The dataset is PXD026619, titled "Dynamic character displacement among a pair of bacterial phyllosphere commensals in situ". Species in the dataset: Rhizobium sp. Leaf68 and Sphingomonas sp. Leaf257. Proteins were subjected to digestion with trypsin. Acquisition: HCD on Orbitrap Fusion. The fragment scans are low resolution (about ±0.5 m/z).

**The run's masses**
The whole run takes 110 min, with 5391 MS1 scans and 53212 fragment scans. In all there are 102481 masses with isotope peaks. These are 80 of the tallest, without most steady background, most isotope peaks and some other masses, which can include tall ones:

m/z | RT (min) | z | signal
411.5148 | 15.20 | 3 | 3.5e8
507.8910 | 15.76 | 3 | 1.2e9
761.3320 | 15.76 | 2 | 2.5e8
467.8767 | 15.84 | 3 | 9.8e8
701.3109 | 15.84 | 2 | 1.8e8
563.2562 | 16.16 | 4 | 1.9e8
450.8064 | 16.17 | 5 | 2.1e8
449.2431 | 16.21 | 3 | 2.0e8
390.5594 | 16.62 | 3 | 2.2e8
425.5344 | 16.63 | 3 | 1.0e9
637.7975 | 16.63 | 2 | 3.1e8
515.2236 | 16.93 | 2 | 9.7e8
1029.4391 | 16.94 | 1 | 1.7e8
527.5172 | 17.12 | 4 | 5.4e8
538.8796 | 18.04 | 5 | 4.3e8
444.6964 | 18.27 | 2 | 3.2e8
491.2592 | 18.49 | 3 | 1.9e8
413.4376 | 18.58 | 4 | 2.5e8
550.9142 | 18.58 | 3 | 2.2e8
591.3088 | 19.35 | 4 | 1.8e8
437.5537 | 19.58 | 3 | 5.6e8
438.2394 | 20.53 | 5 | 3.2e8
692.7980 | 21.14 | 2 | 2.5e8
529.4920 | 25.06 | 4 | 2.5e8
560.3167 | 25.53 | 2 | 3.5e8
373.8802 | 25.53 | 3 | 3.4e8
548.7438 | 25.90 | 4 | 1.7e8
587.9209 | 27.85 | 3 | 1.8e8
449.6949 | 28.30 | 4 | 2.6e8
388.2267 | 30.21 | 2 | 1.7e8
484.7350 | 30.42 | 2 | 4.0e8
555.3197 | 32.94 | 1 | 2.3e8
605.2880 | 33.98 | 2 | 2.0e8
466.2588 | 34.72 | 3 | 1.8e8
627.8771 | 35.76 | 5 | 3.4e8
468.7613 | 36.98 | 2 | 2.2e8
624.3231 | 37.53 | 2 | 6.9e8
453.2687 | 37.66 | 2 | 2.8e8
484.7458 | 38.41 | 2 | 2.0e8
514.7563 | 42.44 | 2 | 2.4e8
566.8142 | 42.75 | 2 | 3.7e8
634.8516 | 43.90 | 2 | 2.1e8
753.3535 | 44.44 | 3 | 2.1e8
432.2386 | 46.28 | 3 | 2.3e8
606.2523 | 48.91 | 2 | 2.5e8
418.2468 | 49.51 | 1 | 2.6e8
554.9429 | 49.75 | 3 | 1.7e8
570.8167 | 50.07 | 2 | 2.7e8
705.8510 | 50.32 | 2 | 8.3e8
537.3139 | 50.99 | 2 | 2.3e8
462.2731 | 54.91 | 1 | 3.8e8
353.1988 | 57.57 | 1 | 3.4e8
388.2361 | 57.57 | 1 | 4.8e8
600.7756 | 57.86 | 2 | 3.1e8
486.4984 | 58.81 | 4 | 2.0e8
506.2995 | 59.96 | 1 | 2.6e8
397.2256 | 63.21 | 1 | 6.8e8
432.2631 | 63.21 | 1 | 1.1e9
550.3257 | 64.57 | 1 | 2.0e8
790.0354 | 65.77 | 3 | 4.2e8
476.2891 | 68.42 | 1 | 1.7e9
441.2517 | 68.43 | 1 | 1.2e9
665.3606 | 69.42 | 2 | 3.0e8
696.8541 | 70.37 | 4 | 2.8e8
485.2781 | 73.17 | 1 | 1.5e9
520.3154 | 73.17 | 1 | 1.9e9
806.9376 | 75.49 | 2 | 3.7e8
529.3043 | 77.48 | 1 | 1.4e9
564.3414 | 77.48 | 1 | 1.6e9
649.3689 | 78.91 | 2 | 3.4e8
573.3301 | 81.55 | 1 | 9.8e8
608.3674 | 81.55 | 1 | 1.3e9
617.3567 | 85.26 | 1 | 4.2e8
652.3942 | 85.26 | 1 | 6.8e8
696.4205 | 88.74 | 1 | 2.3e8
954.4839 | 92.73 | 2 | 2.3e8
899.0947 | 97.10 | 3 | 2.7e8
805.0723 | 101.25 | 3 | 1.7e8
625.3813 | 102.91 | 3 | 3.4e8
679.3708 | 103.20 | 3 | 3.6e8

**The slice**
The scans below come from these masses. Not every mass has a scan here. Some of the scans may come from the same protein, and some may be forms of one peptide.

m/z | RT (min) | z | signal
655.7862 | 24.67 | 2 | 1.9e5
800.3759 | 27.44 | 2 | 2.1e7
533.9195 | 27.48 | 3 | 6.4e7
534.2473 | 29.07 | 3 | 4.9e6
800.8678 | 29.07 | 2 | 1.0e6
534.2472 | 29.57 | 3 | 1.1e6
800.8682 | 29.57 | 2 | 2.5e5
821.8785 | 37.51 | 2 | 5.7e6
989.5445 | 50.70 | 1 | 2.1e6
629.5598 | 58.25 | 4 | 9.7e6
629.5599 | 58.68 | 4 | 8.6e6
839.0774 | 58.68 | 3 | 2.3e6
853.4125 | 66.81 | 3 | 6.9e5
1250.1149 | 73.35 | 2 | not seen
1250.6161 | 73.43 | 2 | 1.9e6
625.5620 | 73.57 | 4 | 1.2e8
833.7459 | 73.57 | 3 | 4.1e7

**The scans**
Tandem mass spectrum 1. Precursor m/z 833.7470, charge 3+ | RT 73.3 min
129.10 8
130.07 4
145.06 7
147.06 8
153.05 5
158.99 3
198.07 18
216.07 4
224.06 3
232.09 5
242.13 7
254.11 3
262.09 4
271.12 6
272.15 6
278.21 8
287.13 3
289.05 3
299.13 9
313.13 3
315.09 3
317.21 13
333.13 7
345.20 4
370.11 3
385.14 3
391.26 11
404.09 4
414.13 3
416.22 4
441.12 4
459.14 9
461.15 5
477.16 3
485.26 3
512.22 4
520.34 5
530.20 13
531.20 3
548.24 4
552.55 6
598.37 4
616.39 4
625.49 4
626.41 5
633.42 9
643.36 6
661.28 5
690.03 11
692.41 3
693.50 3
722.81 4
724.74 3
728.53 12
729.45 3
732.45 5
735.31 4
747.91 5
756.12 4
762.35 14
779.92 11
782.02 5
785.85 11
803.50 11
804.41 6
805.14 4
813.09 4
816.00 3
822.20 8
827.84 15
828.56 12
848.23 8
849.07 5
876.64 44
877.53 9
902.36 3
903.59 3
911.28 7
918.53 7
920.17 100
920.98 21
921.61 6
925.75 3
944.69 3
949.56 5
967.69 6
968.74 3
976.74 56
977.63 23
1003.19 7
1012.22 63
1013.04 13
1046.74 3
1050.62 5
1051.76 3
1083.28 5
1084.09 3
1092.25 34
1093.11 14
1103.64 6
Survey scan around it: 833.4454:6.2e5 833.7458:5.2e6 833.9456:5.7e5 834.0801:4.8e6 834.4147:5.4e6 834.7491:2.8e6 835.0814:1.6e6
Marked peaks:
147.06	y1
278.21	y2
391.26	y3
520.34	y4
633.42	y5
732.45	y6
803.50	y7
918.53	y8
1103.64	y10
876.64	y16 2+
920.17	y17 2+
976.74	y18 2+
1012.22	y19 2+
1092.25	y20 2+
728.53	y20 3+
762.35	y21 3+
785.85	y22 3+
145.06	b2
216.07	b3
317.21	b4
477.16	b5
548.24	b6
661.28	b7
129.10	y1-H2O
198.07	b3-H2O
299.13	b4-H2O
459.14	b5-H2O
530.20	b6-H2O
690.03	y12 2+ or b14-H2O 2+
827.84	p-H2O 3+
531.20	b6-H2O 13C
Top hit: GSATC(+57.02)ALSGSNDKFGKDAVLELMK, probability 99%
Protein: Elongation factor Tu (tuf, A0A147J9N6, Sphingomonas sanguinis)

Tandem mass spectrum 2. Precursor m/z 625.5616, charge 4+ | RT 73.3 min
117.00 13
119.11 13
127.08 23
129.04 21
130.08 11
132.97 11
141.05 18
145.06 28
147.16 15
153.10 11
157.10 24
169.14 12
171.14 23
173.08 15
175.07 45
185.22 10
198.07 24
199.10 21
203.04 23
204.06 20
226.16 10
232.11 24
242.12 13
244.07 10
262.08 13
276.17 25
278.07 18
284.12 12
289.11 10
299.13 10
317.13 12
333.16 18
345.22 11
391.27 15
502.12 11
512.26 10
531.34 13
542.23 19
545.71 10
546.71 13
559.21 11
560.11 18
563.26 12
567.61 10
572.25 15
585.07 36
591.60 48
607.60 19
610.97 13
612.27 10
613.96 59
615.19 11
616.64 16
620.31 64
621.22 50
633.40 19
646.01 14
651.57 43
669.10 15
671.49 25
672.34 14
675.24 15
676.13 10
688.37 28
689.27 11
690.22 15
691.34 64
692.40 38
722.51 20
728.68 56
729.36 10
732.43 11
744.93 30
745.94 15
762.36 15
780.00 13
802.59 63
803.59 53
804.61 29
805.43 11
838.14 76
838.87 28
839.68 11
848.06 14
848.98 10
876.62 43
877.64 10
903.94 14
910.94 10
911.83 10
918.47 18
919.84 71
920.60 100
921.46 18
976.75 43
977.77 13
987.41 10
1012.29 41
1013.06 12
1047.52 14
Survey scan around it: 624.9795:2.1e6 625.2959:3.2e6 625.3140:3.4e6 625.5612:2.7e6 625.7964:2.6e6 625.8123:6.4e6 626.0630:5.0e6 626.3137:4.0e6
The same neutral mass as scan 1, at another charge and at about the same time. The peaks in common include scan 1's y5, y6, y8, y16 2+, y17 2+, y18 2+, y19 2+ and y20 3+.
Marked peaks:
147.16	y1
278.07	y2
391.27	y3
633.40	y5
732.43	y6
918.47	y8
848.06	y15 2+
876.62	y16 2+
585.07	y16 3+
919.84	y17 2+
613.96	y17 3+
976.75	y18 2+
651.57	y18 3+
1012.29	y19 2+
728.68	y20 3+
145.06	b2
317.13	b4
127.08	b2-H2O
198.07	b3-H2O
299.13	b4-H2O
117.00	a2
Top hit: GSATC(+57.02)ALSGSNDKFGKDAVLELMK, probability 99%
Protein: Elongation factor Tu (tuf, A0A147J9N6, Sphingomonas sanguinis)

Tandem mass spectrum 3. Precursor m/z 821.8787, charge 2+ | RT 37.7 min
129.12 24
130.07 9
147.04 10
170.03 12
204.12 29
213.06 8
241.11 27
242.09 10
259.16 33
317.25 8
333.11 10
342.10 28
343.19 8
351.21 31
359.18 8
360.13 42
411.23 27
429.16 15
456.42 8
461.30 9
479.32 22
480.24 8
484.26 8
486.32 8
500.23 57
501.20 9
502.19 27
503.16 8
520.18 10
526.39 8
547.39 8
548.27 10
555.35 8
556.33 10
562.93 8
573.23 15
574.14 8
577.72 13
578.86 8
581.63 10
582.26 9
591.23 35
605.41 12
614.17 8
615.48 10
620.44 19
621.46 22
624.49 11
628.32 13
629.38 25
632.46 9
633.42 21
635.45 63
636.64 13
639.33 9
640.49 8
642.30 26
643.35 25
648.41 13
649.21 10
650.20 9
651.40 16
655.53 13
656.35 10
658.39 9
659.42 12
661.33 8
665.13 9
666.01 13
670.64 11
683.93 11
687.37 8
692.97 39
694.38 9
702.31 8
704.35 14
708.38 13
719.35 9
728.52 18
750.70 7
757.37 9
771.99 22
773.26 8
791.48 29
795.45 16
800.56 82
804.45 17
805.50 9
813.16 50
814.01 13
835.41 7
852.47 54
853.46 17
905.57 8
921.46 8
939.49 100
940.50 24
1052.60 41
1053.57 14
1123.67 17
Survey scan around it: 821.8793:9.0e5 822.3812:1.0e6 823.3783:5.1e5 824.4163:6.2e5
Marked peaks:
147.04	y1
204.12	y2
351.21	y3
479.32	y4
708.38	y6
795.45	y7
852.47	y8
939.49	y9
1052.60	y10
1123.67	y11
642.30	y12 2+
692.97	y13 2+
728.52	y14 2+
771.99	y15 2+
259.16	b3
360.13	b4
520.18	b5
591.23	b6
704.35	b7
129.12	y1-H2O
835.41	y8-NH3
921.46	y9-H2O
170.03	b2-H2O
241.11	b3-H2O
342.10	b4-H2O
502.19	b5-H2O
573.23	b6-H2O
687.37	b7-NH3
813.16	p-H2O 2+
480.24	y4 13C
853.46	y8 13C
940.50	y9 13C
1053.57	y10 13C
Top hit: (+43.01)-GSATC(+57.02)ALSGSNDKFGK, probability 80%
Protein: Elongation factor Tu (tuf, A0A147J9N6, Sphingomonas sanguinis), if the peptide is right

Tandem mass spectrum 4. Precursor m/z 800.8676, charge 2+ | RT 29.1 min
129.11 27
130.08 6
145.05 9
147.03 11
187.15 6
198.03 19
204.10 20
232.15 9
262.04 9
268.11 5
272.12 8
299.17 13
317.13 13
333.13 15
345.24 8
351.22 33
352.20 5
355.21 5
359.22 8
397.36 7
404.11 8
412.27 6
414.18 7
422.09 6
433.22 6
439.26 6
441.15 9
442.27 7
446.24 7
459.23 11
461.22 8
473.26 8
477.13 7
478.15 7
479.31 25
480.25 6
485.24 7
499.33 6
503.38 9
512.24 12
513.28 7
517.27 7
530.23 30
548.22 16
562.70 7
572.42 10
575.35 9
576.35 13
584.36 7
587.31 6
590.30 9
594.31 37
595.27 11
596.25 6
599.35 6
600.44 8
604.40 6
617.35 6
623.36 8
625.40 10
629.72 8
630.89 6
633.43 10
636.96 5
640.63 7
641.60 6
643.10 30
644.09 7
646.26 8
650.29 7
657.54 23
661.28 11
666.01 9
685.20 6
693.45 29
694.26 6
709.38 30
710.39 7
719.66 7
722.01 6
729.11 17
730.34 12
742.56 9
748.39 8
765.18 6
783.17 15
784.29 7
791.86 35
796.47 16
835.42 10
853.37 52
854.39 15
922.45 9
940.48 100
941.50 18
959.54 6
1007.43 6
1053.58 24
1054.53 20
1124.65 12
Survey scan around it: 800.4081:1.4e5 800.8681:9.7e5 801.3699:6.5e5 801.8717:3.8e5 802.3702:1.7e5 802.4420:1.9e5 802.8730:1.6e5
Relative to scan 2, this peptide measures about 898.50 Da lighter. Recurring here: scan 2's b2, b4 and y1.
Marked peaks:
147.03	y1
204.10	y2
351.22	y3
479.31	y4
594.31	y5
709.38	y6
796.47	y7
853.37	y8
940.48	y9
1053.58	y10
1124.65	y11
693.45	y13 2+
729.11	y14 2+
145.05	b2
317.13	b4
477.13	b5
548.22	b6
661.28	b7
748.39	b8
1007.43	b11
129.11	y1-H2O
187.15	y2-NH3
333.13	y3-H2O
576.35	y5-H2O
835.42	y8-H2O
922.45	y9-H2O
198.03	b3-H2O
299.17	b4-H2O
459.23	b5-H2O
530.23	b6-H2O
791.86	p-H2O 2+
352.20	y3 13C
480.25	y4 13C
595.27	y5 13C
710.39	y6 13C
854.39	y8 13C
941.50	y9 13C
1054.53	y10 13C
Top hit: GSATC(+57.02)ALSGSN(+0.98)DKFGK, probability 99%
Protein: Elongation factor Tu (tuf, A0A147J9N6, Sphingomonas sanguinis)

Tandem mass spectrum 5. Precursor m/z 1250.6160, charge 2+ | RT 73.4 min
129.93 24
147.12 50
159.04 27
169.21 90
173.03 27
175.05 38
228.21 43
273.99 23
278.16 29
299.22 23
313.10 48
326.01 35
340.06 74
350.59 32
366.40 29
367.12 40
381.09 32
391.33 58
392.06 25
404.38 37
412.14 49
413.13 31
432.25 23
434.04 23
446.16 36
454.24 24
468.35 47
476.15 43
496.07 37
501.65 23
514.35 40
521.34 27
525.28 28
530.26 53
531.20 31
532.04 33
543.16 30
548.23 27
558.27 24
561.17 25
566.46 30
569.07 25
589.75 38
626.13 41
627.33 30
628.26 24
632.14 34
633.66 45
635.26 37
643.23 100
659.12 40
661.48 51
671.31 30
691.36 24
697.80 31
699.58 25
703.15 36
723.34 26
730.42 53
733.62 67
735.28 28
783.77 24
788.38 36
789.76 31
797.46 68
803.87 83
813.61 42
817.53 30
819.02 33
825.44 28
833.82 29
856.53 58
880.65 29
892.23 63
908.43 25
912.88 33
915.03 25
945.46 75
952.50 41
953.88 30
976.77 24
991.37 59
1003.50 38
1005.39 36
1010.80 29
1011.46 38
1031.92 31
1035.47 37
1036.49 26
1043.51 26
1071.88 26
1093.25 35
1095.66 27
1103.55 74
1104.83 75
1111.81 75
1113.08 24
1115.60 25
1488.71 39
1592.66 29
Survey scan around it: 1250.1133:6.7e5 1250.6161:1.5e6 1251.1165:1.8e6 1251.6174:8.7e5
Marked peaks:
147.12	y1
278.16	y2
391.33	y3
633.66	y5
1103.55	y10
976.77	y18 2+
548.23	b6
661.48	b7
299.22	b4-H2O
530.26	b6-H2O
730.42	b8-H2O
Top hit: GSATC(+57.02)ALSGSNDKFGKDAVLELMK via the M+1 peak, probability 85%
Protein: Elongation factor Tu (tuf, A0A147J9N6, Sphingomonas sanguinis)

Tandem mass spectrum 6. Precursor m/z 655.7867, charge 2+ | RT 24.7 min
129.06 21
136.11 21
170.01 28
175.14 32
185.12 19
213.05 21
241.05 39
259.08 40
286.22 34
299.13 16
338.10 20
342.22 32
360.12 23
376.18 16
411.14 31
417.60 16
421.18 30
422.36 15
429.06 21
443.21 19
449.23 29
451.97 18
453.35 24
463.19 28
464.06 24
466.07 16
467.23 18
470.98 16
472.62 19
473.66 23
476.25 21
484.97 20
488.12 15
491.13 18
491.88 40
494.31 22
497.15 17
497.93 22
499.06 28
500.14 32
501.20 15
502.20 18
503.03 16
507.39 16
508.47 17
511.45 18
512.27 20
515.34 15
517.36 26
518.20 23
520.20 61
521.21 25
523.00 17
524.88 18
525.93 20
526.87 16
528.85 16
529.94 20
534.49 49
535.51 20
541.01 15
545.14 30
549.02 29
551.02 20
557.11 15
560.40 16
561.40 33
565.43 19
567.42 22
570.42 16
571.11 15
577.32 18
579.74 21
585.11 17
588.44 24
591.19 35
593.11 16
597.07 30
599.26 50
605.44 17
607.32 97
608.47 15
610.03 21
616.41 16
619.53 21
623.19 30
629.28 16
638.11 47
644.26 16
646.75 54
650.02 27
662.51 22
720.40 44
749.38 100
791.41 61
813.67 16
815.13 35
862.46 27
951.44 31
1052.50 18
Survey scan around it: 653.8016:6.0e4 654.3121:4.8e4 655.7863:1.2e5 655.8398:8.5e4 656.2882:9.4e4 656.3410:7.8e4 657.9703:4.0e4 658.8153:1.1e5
Marked peaks:
376.18	y3
463.19	y4
607.32	y6
720.40	y7
791.41	y8
951.44	y9
476.25	y9 2+
1052.50	y10
259.08	b3
360.12	b4
591.19	b6
170.01	b2-H2O
241.05	b3-H2O
342.22	b4-H2O
502.20	b5-H2O or y5-H2O
520.20	b5 or y5
646.75	p-H2O 2+
608.47	y6 13C
Top hit: (+43.01)-GSATC(+57.02)ALSGSNDK, probability 85%
Protein: Elongation factor Tu (tuf, A0A147J9N6, Sphingomonas sanguinis)

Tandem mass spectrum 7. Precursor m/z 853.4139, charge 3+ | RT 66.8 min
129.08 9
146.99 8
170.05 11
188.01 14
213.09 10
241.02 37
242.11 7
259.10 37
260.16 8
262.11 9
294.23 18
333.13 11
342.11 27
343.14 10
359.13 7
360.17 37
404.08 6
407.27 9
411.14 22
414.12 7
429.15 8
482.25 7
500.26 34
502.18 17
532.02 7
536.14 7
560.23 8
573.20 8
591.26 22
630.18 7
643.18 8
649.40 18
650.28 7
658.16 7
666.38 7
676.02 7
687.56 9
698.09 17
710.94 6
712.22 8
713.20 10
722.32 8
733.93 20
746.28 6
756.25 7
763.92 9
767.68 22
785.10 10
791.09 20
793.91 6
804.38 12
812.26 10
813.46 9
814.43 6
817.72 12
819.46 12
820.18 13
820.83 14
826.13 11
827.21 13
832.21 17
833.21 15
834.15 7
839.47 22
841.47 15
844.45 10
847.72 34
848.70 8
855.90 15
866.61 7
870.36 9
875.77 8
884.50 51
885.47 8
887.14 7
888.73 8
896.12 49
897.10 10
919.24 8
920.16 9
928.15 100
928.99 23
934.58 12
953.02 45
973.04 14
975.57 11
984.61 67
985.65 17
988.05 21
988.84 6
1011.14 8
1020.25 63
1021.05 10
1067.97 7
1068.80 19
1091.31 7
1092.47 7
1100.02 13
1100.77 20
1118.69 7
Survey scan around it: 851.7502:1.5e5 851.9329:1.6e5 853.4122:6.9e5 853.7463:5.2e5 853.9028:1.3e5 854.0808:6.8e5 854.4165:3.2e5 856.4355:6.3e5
Relative to scan 6, the neutral mass is about 1247.66 Da heavier. The peaks in common include scan 6's b3, b4 and b6. Moved by the same mass, divided by the ion's charge: scan 6's y9 2+ to 1100.02 (y20 2+ here).
Marked peaks:
146.99	y1
294.23	y2
407.27	y3
649.40	y5
819.46	y7
934.58	y8
532.02	y9 2+
698.09	y12 2+
855.90	y15 2+
884.50	y16 2+
928.15	y17 2+
984.61	y18 2+
1020.25	y19 2+
1100.02	y20 2+
188.01	b2
259.10	b3
360.17	b4
591.26	b6
870.36	b17 2+
129.08	y1-H2O
170.05	b2-H2O
241.02	b3-H2O
502.18	b5-H2O
573.20	b6-H2O
847.72	p-H2O 3+
650.28	y5 13C
Top hit: (+43.01)-GSATC(+57.02)ALSGSNDKFGKDAVLELM(+15.99)K, probability 90%
Protein: Elongation factor Tu (tuf, A0A147J9N6, Sphingomonas sanguinis)

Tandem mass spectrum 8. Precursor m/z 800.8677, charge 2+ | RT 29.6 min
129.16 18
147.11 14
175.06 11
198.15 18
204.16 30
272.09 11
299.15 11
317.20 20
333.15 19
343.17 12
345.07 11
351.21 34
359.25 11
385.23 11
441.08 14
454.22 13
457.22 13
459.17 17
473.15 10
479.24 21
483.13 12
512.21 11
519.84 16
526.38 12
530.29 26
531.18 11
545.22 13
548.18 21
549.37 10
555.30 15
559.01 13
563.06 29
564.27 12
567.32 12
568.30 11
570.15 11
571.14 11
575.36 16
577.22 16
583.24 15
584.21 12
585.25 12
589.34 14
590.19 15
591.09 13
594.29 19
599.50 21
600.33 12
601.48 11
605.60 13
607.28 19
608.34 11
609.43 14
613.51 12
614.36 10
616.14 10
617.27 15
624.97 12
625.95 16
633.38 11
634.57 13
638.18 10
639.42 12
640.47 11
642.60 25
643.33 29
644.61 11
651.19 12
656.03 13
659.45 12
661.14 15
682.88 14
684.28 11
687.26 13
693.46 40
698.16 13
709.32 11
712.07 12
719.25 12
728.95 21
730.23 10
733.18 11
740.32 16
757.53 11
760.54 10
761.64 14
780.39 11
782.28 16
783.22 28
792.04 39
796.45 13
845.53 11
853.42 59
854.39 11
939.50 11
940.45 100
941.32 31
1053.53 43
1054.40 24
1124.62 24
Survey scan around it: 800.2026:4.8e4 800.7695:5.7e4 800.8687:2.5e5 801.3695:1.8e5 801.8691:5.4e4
Same precursor as scan 4. Shared peaks include scan 4's y5, y6, y7, y8, y9, y10, y11 and y13 2+.
Marked peaks:
147.11	y1
204.16	y2
351.21	y3
479.24	y4
594.29	y5
709.32	y6
796.45	y7
853.42	y8
940.45	y9
1053.53	y10
1124.62	y11
693.46	y13 2+
317.20	b4
548.18	b6
129.16	y1-H2O
198.15	b3-H2O
299.15	b4-H2O
459.17	b5-H2O
530.29	b6-H2O
643.33	b7-H2O
792.04	p-H2O 2+
531.18	b6-H2O 13C
549.37	b6 13C
854.39	y8 13C
941.32	y9 13C
1054.40	y10 13C
Top hit: GSATC(+57.02)ALSGSN(+0.98)DKFGK, probability 99%
Protein: Elongation factor Tu (tuf, A0A147J9N6, Sphingomonas sanguinis)

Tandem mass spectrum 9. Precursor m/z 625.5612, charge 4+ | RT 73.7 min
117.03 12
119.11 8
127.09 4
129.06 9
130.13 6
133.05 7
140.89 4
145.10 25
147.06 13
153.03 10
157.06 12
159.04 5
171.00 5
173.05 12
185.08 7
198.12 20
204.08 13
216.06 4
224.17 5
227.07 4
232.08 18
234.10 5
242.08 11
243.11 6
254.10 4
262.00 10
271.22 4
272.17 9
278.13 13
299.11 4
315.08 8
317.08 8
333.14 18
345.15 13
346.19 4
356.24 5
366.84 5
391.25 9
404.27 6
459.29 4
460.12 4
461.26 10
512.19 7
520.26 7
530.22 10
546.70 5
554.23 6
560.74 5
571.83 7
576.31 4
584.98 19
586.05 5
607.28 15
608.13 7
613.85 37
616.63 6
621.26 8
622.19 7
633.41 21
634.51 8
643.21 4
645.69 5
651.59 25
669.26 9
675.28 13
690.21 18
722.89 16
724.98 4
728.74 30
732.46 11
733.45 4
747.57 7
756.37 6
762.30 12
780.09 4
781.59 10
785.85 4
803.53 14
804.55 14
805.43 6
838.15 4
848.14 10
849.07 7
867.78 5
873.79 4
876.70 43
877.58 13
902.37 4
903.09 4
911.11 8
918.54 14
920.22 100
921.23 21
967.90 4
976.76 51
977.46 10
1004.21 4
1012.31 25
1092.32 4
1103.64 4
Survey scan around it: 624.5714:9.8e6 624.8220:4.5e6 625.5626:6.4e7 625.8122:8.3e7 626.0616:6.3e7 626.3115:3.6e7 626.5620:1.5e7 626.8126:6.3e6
Same precursor as scan 2 and at about the same time. The peaks in common include scan 2's y16 2+, y16 3+, y17 2+, y17 3+, y18 2+, y18 3+, y19 2+ and y20 3+.
Marked peaks:
147.06	y1
278.13	y2
391.25	y3
633.41	y5
732.46	y6
803.53	y7
918.54	y8
1103.64	y10
747.57	y13 2+
804.55	y14 2+
848.14	y15 2+
876.70	y16 2+
584.98	y16 3+
920.22	y17 2+
613.85	y17 3+
976.76	y18 2+
651.59	y18 3+
1012.31	y19 2+
675.28	y19 3+
1092.32	y20 2+
728.74	y20 3+
762.30	y21 3+
145.10	b2
216.06	b3
911.11	y17-H2O 2+
127.09	b2-H2O
198.12	b3-H2O
530.22	b6-H2O
117.03	a2
317.08	b4 or y5 2+
621.26	p-H2O 4+
634.51	y5 13C
733.45	y6 13C
Top hit: GSATC(+57.02)ALSGSNDKFGKDAVLELMK, probability 99%
Protein: Elongation factor Tu (tuf, A0A147J9N6, Sphingomonas sanguinis)

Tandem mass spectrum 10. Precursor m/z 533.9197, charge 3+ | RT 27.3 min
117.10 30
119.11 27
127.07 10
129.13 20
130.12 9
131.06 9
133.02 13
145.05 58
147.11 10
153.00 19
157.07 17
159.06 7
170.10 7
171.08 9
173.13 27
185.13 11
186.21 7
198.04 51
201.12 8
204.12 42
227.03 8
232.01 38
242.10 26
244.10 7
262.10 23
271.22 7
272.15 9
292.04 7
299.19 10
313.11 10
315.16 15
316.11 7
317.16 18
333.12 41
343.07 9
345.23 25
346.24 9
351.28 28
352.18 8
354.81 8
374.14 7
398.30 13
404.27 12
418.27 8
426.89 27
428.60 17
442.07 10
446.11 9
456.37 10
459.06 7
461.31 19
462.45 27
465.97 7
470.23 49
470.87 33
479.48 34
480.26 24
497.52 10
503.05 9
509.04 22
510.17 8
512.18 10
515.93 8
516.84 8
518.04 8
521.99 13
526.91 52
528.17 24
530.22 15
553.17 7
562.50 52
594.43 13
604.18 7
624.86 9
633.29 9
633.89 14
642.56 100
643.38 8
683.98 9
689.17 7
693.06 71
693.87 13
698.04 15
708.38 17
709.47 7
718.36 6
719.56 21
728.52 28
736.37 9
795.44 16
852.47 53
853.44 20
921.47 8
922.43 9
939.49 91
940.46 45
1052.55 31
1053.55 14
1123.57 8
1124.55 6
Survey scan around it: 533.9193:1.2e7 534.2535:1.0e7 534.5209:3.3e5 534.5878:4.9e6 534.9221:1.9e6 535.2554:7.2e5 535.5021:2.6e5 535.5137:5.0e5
Compared with scan 4, the neutral mass is about 0.98 Da lighter. The peaks in common include that scan's b2, b4, y1, y2, y3, y4, y5 and y13 2+.
Marked peaks:
147.11	y1
204.12	y2
351.28	y3
479.48	y4
594.43	y5
708.38	y6
354.81	y6 2+
795.44	y7
398.30	y7 2+
852.47	y8
426.89	y8 2+
939.49	y9
470.23	y9 2+
1052.55	y10
526.91	y10 2+
1123.57	y11
562.50	y11 2+
642.56	y12 2+
693.06	y13 2+
728.52	y14 2+
145.05	b2
317.16	b4
129.13	y1-H2O
921.47	y9-H2O
922.43	y9-NH3
127.07	b2-H2O
299.19	b4-H2O
530.22	b6-H2O
718.36	b15-H2O 2+
117.10	a2
461.31	y4-H2O or y9-H2O 2+
633.29	a7 or y12-H2O 2+
528.17	p-H2O 3+
352.18	y3 13C
709.47	y6 13C
853.44	y8 13C
940.46	y9 13C
1053.55	y10 13C
1124.55	y11 13C
Top hit: GSATC(+57.02)ALSGSNDKFGK, probability 99%
Protein: Elongation factor Tu (tuf, A0A147J9N6, Sphingomonas sanguinis)

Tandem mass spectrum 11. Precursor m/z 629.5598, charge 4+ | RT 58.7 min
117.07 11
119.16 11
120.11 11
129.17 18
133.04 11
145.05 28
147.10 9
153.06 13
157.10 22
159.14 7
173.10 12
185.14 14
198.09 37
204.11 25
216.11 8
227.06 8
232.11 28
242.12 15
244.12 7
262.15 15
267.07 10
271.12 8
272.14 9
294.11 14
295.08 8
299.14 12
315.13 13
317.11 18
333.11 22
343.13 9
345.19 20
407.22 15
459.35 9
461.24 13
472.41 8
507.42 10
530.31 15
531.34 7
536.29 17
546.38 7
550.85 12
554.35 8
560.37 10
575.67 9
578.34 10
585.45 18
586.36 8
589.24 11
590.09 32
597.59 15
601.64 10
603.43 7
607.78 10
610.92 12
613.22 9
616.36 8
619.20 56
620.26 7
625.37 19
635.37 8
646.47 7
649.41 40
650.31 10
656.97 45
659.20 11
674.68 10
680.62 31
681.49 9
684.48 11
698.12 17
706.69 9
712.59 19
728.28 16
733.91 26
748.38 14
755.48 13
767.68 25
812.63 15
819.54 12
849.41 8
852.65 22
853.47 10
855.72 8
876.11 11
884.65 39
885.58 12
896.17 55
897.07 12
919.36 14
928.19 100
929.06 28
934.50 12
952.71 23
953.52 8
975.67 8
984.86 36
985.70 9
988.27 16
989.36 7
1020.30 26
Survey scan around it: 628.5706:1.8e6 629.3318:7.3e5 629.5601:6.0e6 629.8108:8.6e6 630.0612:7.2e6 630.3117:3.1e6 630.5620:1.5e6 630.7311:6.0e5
Against scan 1, the neutral mass is about 15.99 Da heavier. Recurring here: scan 1's b2, b3, b4 and y1. Moved by the same mass: scan 1's y2 to 294.11, y3 to 407.22, y4 to 536.29, y5 to 649.41, y7 to 819.54.
Marked peaks:
147.10	y1
294.11	y2
407.22	y3
536.29	y4
649.41	y5
819.54	y7
934.50	y8
698.12	y12 2+
755.48	y13 2+
812.63	y14 2+
928.19	y17 2+
619.20	y17 3+
984.86	y18 2+
656.97	y18 3+
1020.30	y19 2+
680.62	y19 3+
145.05	b2
216.11	b3
317.11	b4
159.14	b4 2+
198.09	b3-H2O
299.14	b4-H2O
616.36	b13-H2O 2+
117.07	a2
590.09	y16 3+ or b18 3+
748.38	y6 or b8
884.65	y16 2+ or b18 2+
120.11	F immonium
650.31	y5 13C
Top hit: GSATC(+57.02)ALSGSNDKFGKDAVLELM(+15.99)K, probability 99%
Protein: Elongation factor Tu (tuf, A0A147J9N6, Sphingomonas sanguinis)

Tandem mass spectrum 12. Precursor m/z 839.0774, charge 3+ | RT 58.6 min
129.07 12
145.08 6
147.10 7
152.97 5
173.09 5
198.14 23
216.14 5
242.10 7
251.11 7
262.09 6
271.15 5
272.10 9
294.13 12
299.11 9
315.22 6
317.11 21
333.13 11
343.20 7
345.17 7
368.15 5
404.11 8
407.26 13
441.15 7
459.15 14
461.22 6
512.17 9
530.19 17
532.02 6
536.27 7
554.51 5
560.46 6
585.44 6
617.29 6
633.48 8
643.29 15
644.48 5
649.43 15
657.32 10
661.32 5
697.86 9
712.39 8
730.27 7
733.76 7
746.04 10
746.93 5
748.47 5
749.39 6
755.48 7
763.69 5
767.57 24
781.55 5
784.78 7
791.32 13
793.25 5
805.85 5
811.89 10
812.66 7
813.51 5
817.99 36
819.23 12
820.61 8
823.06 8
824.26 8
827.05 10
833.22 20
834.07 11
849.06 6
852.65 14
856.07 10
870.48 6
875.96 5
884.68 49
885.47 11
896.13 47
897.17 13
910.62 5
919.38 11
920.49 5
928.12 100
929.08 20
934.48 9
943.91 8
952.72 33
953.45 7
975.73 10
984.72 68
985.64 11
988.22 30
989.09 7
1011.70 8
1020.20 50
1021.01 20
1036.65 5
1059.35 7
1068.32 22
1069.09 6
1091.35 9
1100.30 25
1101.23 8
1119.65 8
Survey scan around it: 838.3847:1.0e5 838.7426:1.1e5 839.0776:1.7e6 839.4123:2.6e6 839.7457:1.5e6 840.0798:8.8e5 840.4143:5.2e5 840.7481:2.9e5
Same neutral mass as scan 11, at another charge and at about the same time. Recurring here: scan 11's y4, y5, y8, y12 2+, y13 2+, y17 2+, y18 2+ and y19 2+.
Marked peaks:
147.10	y1
294.13	y2
407.26	y3
536.27	y4
649.43	y5
934.48	y8
1119.65	y10
697.86	y12 2+
755.48	y13 2+
856.07	y15 2+
928.12	y17 2+
984.72	y18 2+
1020.20	y19 2+
1100.30	y20 2+
767.57	y21 3+
145.08	b2
216.14	b3
317.11	b4
661.32	b7
849.06	b17 2+
129.07	y1-H2O
975.73	y18-H2O 2+
198.14	b3-H2O
299.11	b4-H2O
459.15	b5-H2O
530.19	b6-H2O
643.29	b7-H2O
791.32	b16 2+ or y22 3+
884.68	y16 2+ or b18 2+
833.22	p-H2O 3+
644.48	b7-H2O 13C
Top hit: GSATC(+57.02)ALSGSNDKFGKDAVLELM(+15.99)K, probability 99%
Protein: Elongation factor Tu (tuf, A0A147J9N6, Sphingomonas sanguinis)

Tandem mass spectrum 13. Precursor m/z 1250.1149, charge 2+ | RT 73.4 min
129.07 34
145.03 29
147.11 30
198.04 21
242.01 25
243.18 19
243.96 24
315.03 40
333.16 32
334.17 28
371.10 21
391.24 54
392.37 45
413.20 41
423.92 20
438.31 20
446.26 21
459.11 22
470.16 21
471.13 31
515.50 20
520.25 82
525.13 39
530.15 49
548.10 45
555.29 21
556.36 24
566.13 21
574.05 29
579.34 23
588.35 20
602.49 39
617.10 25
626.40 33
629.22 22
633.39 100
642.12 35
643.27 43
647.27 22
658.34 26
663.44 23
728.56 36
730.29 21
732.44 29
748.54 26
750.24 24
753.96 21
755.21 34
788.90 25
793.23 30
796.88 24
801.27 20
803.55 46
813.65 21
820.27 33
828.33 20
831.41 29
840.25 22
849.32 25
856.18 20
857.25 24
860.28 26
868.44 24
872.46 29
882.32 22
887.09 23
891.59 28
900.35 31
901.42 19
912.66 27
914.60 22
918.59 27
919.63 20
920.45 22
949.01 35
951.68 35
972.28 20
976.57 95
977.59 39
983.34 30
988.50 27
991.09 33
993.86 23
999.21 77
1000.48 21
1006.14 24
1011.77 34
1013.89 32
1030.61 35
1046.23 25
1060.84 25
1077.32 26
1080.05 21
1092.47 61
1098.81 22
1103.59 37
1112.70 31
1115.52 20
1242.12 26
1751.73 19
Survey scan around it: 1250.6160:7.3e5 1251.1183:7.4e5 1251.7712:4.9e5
The same neutral mass as scan 9, at another charge and at about the same time. Recurring here: scan 9's y1, y3, y5, y6, y7, y8, y10 and y18 2+.
Marked peaks:
147.11	y1
391.24	y3
520.25	y4
633.39	y5
732.44	y6
803.55	y7
918.59	y8
1103.59	y10
976.57	y18 2+
145.03	b2
548.10	b6
129.07	y1-H2O
198.04	b3-H2O
459.11	b5-H2O
530.15	b6-H2O
643.27	b7-H2O
730.29	b8-H2O
988.50	b11-H2O
919.63	y8 13C
Top hit: GSATC(+57.02)ALSGSNDKFGKDAVLELMK, probability 99%
Protein: Elongation factor Tu (tuf, A0A147J9N6, Sphingomonas sanguinis)

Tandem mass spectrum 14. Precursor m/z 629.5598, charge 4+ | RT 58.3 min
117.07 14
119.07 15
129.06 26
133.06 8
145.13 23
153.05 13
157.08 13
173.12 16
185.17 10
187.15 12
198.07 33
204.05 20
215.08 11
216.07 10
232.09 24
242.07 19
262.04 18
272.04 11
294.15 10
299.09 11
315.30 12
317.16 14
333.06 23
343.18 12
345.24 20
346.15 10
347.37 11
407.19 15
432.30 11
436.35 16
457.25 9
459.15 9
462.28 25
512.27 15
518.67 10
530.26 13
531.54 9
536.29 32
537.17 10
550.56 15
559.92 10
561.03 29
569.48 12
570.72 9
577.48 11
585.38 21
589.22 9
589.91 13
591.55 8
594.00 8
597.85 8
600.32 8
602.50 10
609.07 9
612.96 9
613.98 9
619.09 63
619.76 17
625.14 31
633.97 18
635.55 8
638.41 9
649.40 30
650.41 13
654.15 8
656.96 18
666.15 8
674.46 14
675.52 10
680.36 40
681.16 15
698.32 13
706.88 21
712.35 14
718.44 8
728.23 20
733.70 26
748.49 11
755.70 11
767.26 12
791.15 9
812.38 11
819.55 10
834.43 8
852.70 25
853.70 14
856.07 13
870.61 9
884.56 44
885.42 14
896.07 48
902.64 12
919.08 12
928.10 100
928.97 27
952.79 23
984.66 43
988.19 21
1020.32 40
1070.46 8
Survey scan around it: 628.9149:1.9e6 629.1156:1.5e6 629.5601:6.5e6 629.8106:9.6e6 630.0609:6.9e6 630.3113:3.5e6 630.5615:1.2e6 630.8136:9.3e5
The same precursor as scan 11 and at about the same time. Recurring here: scan 11's y7, y13 2+, y14 2+, y17 2+, y17 3+, y18 2+, y19 2+ and y19 3+.
Marked peaks:
294.15	y2
407.19	y3
536.29	y4
649.40	y5
819.55	y7
755.70	y13 2+
812.38	y14 2+
856.07	y15 2+
928.10	y17 2+
619.09	y17 3+
984.66	y18 2+
1020.32	y19 2+
680.36	y19 3+
145.13	b2
317.16	b4
198.07	b3-H2O
530.26	b6-H2O
117.07	a2
748.49	y6 or b8
884.56	y16 2+ or b18 2+
537.17	y4 13C
650.41	y5 13C
Top hit: GSATC(+57.02)ALSGSNDKFGKDAVLELM(+15.99)K, probability 99%
Protein: Elongation factor Tu (tuf, A0A147J9N6, Sphingomonas sanguinis)

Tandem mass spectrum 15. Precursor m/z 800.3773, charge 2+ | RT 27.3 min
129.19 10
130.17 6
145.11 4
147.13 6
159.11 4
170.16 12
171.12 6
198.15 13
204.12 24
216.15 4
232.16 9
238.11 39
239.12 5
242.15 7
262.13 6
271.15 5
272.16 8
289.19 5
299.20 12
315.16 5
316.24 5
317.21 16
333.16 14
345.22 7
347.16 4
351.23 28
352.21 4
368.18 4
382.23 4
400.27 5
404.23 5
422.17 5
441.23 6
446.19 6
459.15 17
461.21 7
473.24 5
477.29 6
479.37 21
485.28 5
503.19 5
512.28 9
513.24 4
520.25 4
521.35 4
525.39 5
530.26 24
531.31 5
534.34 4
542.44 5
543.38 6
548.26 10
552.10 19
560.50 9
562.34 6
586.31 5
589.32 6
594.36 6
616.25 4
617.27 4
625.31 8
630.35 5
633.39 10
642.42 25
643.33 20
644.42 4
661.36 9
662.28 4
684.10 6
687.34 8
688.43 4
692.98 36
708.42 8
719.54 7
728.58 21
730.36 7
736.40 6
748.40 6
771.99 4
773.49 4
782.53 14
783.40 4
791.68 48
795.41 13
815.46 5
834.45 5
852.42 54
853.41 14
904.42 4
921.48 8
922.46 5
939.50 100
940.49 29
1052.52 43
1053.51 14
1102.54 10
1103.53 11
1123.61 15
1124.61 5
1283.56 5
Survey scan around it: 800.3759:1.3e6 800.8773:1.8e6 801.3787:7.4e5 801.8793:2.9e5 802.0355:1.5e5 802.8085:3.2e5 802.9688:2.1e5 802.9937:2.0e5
The same neutral mass as scan 10, in a different charge state and at about the same time. The peaks in common include scan 10's y8, y9, y10, y11, y11 2+, y12 2+, y13 2+ and y14 2+.
Marked peaks:
147.13	y1
204.12	y2
351.23	y3
479.37	y4
594.36	y5
708.42	y6
795.41	y7
852.42	y8
939.50	y9
1052.52	y10
1123.61	y11
562.34	y11 2+
1283.56	y12
642.42	y12 2+
692.98	y13 2+
728.58	y14 2+
145.11	b2
216.15	b3
317.21	b4
477.29	b5
548.26	b6
661.36	b7
748.40	b8
625.31	b13 2+
129.19	y1-H2O
333.16	y3-H2O
834.45	y8-H2O
921.48	y9-H2O
198.15	b3-H2O
299.20	b4-H2O
459.15	b5-H2O
530.26	b6-H2O
730.36	b8-H2O
1103.53	b12-H2O
289.19	a4
520.25	a6
633.39	a7 or y12-H2O 2+
791.68	p-H2O 2+
352.21	y3 13C
531.31	b6-H2O 13C
662.28	b7 13C
853.41	y8 13C
940.49	y9 13C
1053.51	y10 13C
1124.61	y11 13C
Top hit: GSATC(+57.02)ALSGSNDKFGK, probability 99%
Protein: Elongation factor Tu (tuf, A0A147J9N6, Sphingomonas sanguinis)

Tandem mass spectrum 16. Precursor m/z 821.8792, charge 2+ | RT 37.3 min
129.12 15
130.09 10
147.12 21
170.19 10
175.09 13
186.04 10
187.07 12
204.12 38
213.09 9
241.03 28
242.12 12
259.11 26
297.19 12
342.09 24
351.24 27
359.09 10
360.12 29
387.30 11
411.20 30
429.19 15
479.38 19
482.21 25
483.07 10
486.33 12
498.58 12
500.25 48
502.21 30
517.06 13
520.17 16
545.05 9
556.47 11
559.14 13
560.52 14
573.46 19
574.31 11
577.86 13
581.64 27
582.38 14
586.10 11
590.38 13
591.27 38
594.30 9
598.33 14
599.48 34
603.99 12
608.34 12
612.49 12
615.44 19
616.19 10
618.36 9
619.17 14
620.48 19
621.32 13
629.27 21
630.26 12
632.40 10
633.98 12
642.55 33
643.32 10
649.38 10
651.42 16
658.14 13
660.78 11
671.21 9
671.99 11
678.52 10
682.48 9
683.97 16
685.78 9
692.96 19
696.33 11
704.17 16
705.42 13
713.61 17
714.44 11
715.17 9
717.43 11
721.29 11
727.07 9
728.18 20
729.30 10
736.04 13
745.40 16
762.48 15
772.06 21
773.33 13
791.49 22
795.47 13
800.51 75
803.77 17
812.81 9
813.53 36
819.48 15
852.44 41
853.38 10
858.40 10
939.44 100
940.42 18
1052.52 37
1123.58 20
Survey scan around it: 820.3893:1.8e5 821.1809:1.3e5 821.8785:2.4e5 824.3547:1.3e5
Relative to scan 15, this peptide measures about 43.00 Da heavier. Shared peaks include scan 15's y5, y7, y8, y9, y10, y11, y12 2+ and y13 2+. Moved by the same mass: scan 15's b3 to 259.11, b4 to 360.12, b5 to 520.17, b6 to 591.27.
Marked peaks:
147.12	y1
204.12	y2
351.24	y3
479.38	y4
594.30	y5
795.47	y7
852.44	y8
939.44	y9
1052.52	y10
1123.58	y11
642.55	y12 2+
692.96	y13 2+
772.06	y15 2+
259.11	b3
360.12	b4
520.17	b5
591.27	b6
129.12	y1-H2O
187.07	y2-NH3
241.03	b3-H2O
342.09	b4-H2O
502.21	b5-H2O
773.33	b8-H2O
812.81	p-H2O 2+
853.38	y8 13C
940.42	y9 13C
Top hit: (+43.01)-GSATC(+57.02)ALSGSNDKFGK, probability 85%
Protein: Elongation factor Tu (tuf, A0A147J9N6, Sphingomonas sanguinis)

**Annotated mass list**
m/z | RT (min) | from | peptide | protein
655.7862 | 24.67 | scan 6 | (+43.01)-GSATC(+57.02)ALSGSNDK | tuf
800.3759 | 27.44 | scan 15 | GSATC(+57.02)ALSGSNDKFGK | tuf
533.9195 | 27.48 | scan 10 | GSATC(+57.02)ALSGSNDKFGK | tuf
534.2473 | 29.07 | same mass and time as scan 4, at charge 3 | GSATC(+57.02)ALSGSN(+0.98)DKFGK | tuf
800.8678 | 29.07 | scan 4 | GSATC(+57.02)ALSGSN(+0.98)DKFGK | tuf
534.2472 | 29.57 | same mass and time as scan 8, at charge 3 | GSATC(+57.02)ALSGSN(+0.98)DKFGK | tuf
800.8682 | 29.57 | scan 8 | GSATC(+57.02)ALSGSN(+0.98)DKFGK | tuf
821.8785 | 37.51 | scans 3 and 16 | (+43.01)-GSATC(+57.02)ALSGSNDKFGK | tuf
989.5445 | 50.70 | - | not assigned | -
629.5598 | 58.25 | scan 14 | GSATC(+57.02)ALSGSNDKFGKDAVLELM(+15.99)K | tuf
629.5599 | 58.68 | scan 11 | GSATC(+57.02)ALSGSNDKFGKDAVLELM(+15.99)K | tuf
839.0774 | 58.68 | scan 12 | GSATC(+57.02)ALSGSNDKFGKDAVLELM(+15.99)K | tuf
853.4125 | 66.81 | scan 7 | (+43.01)-GSATC(+57.02)ALSGSNDKFGKDAVLELM(+15.99)K | tuf
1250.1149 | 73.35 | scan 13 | GSATC(+57.02)ALSGSNDKFGKDAVLELMK | tuf
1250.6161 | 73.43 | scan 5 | GSATC(+57.02)ALSGSNDKFGKDAVLELMK via the M+1 peak | tuf
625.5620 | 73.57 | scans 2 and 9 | GSATC(+57.02)ALSGSNDKFGKDAVLELMK | tuf
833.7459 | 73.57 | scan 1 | GSATC(+57.02)ALSGSNDKFGKDAVLELMK | tuf

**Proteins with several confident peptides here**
- Scans 1, 2, 4, 5, 6, 7, 8, 9, 10, 11, 12, 13, 14, 15 and 16: 3 peptides of Elongation factor Tu (tuf, A0A147J9N6, Sphingomonas sanguinis). These scans cover residues 174-197 of its 397 residues. Scan 3 may belong here too.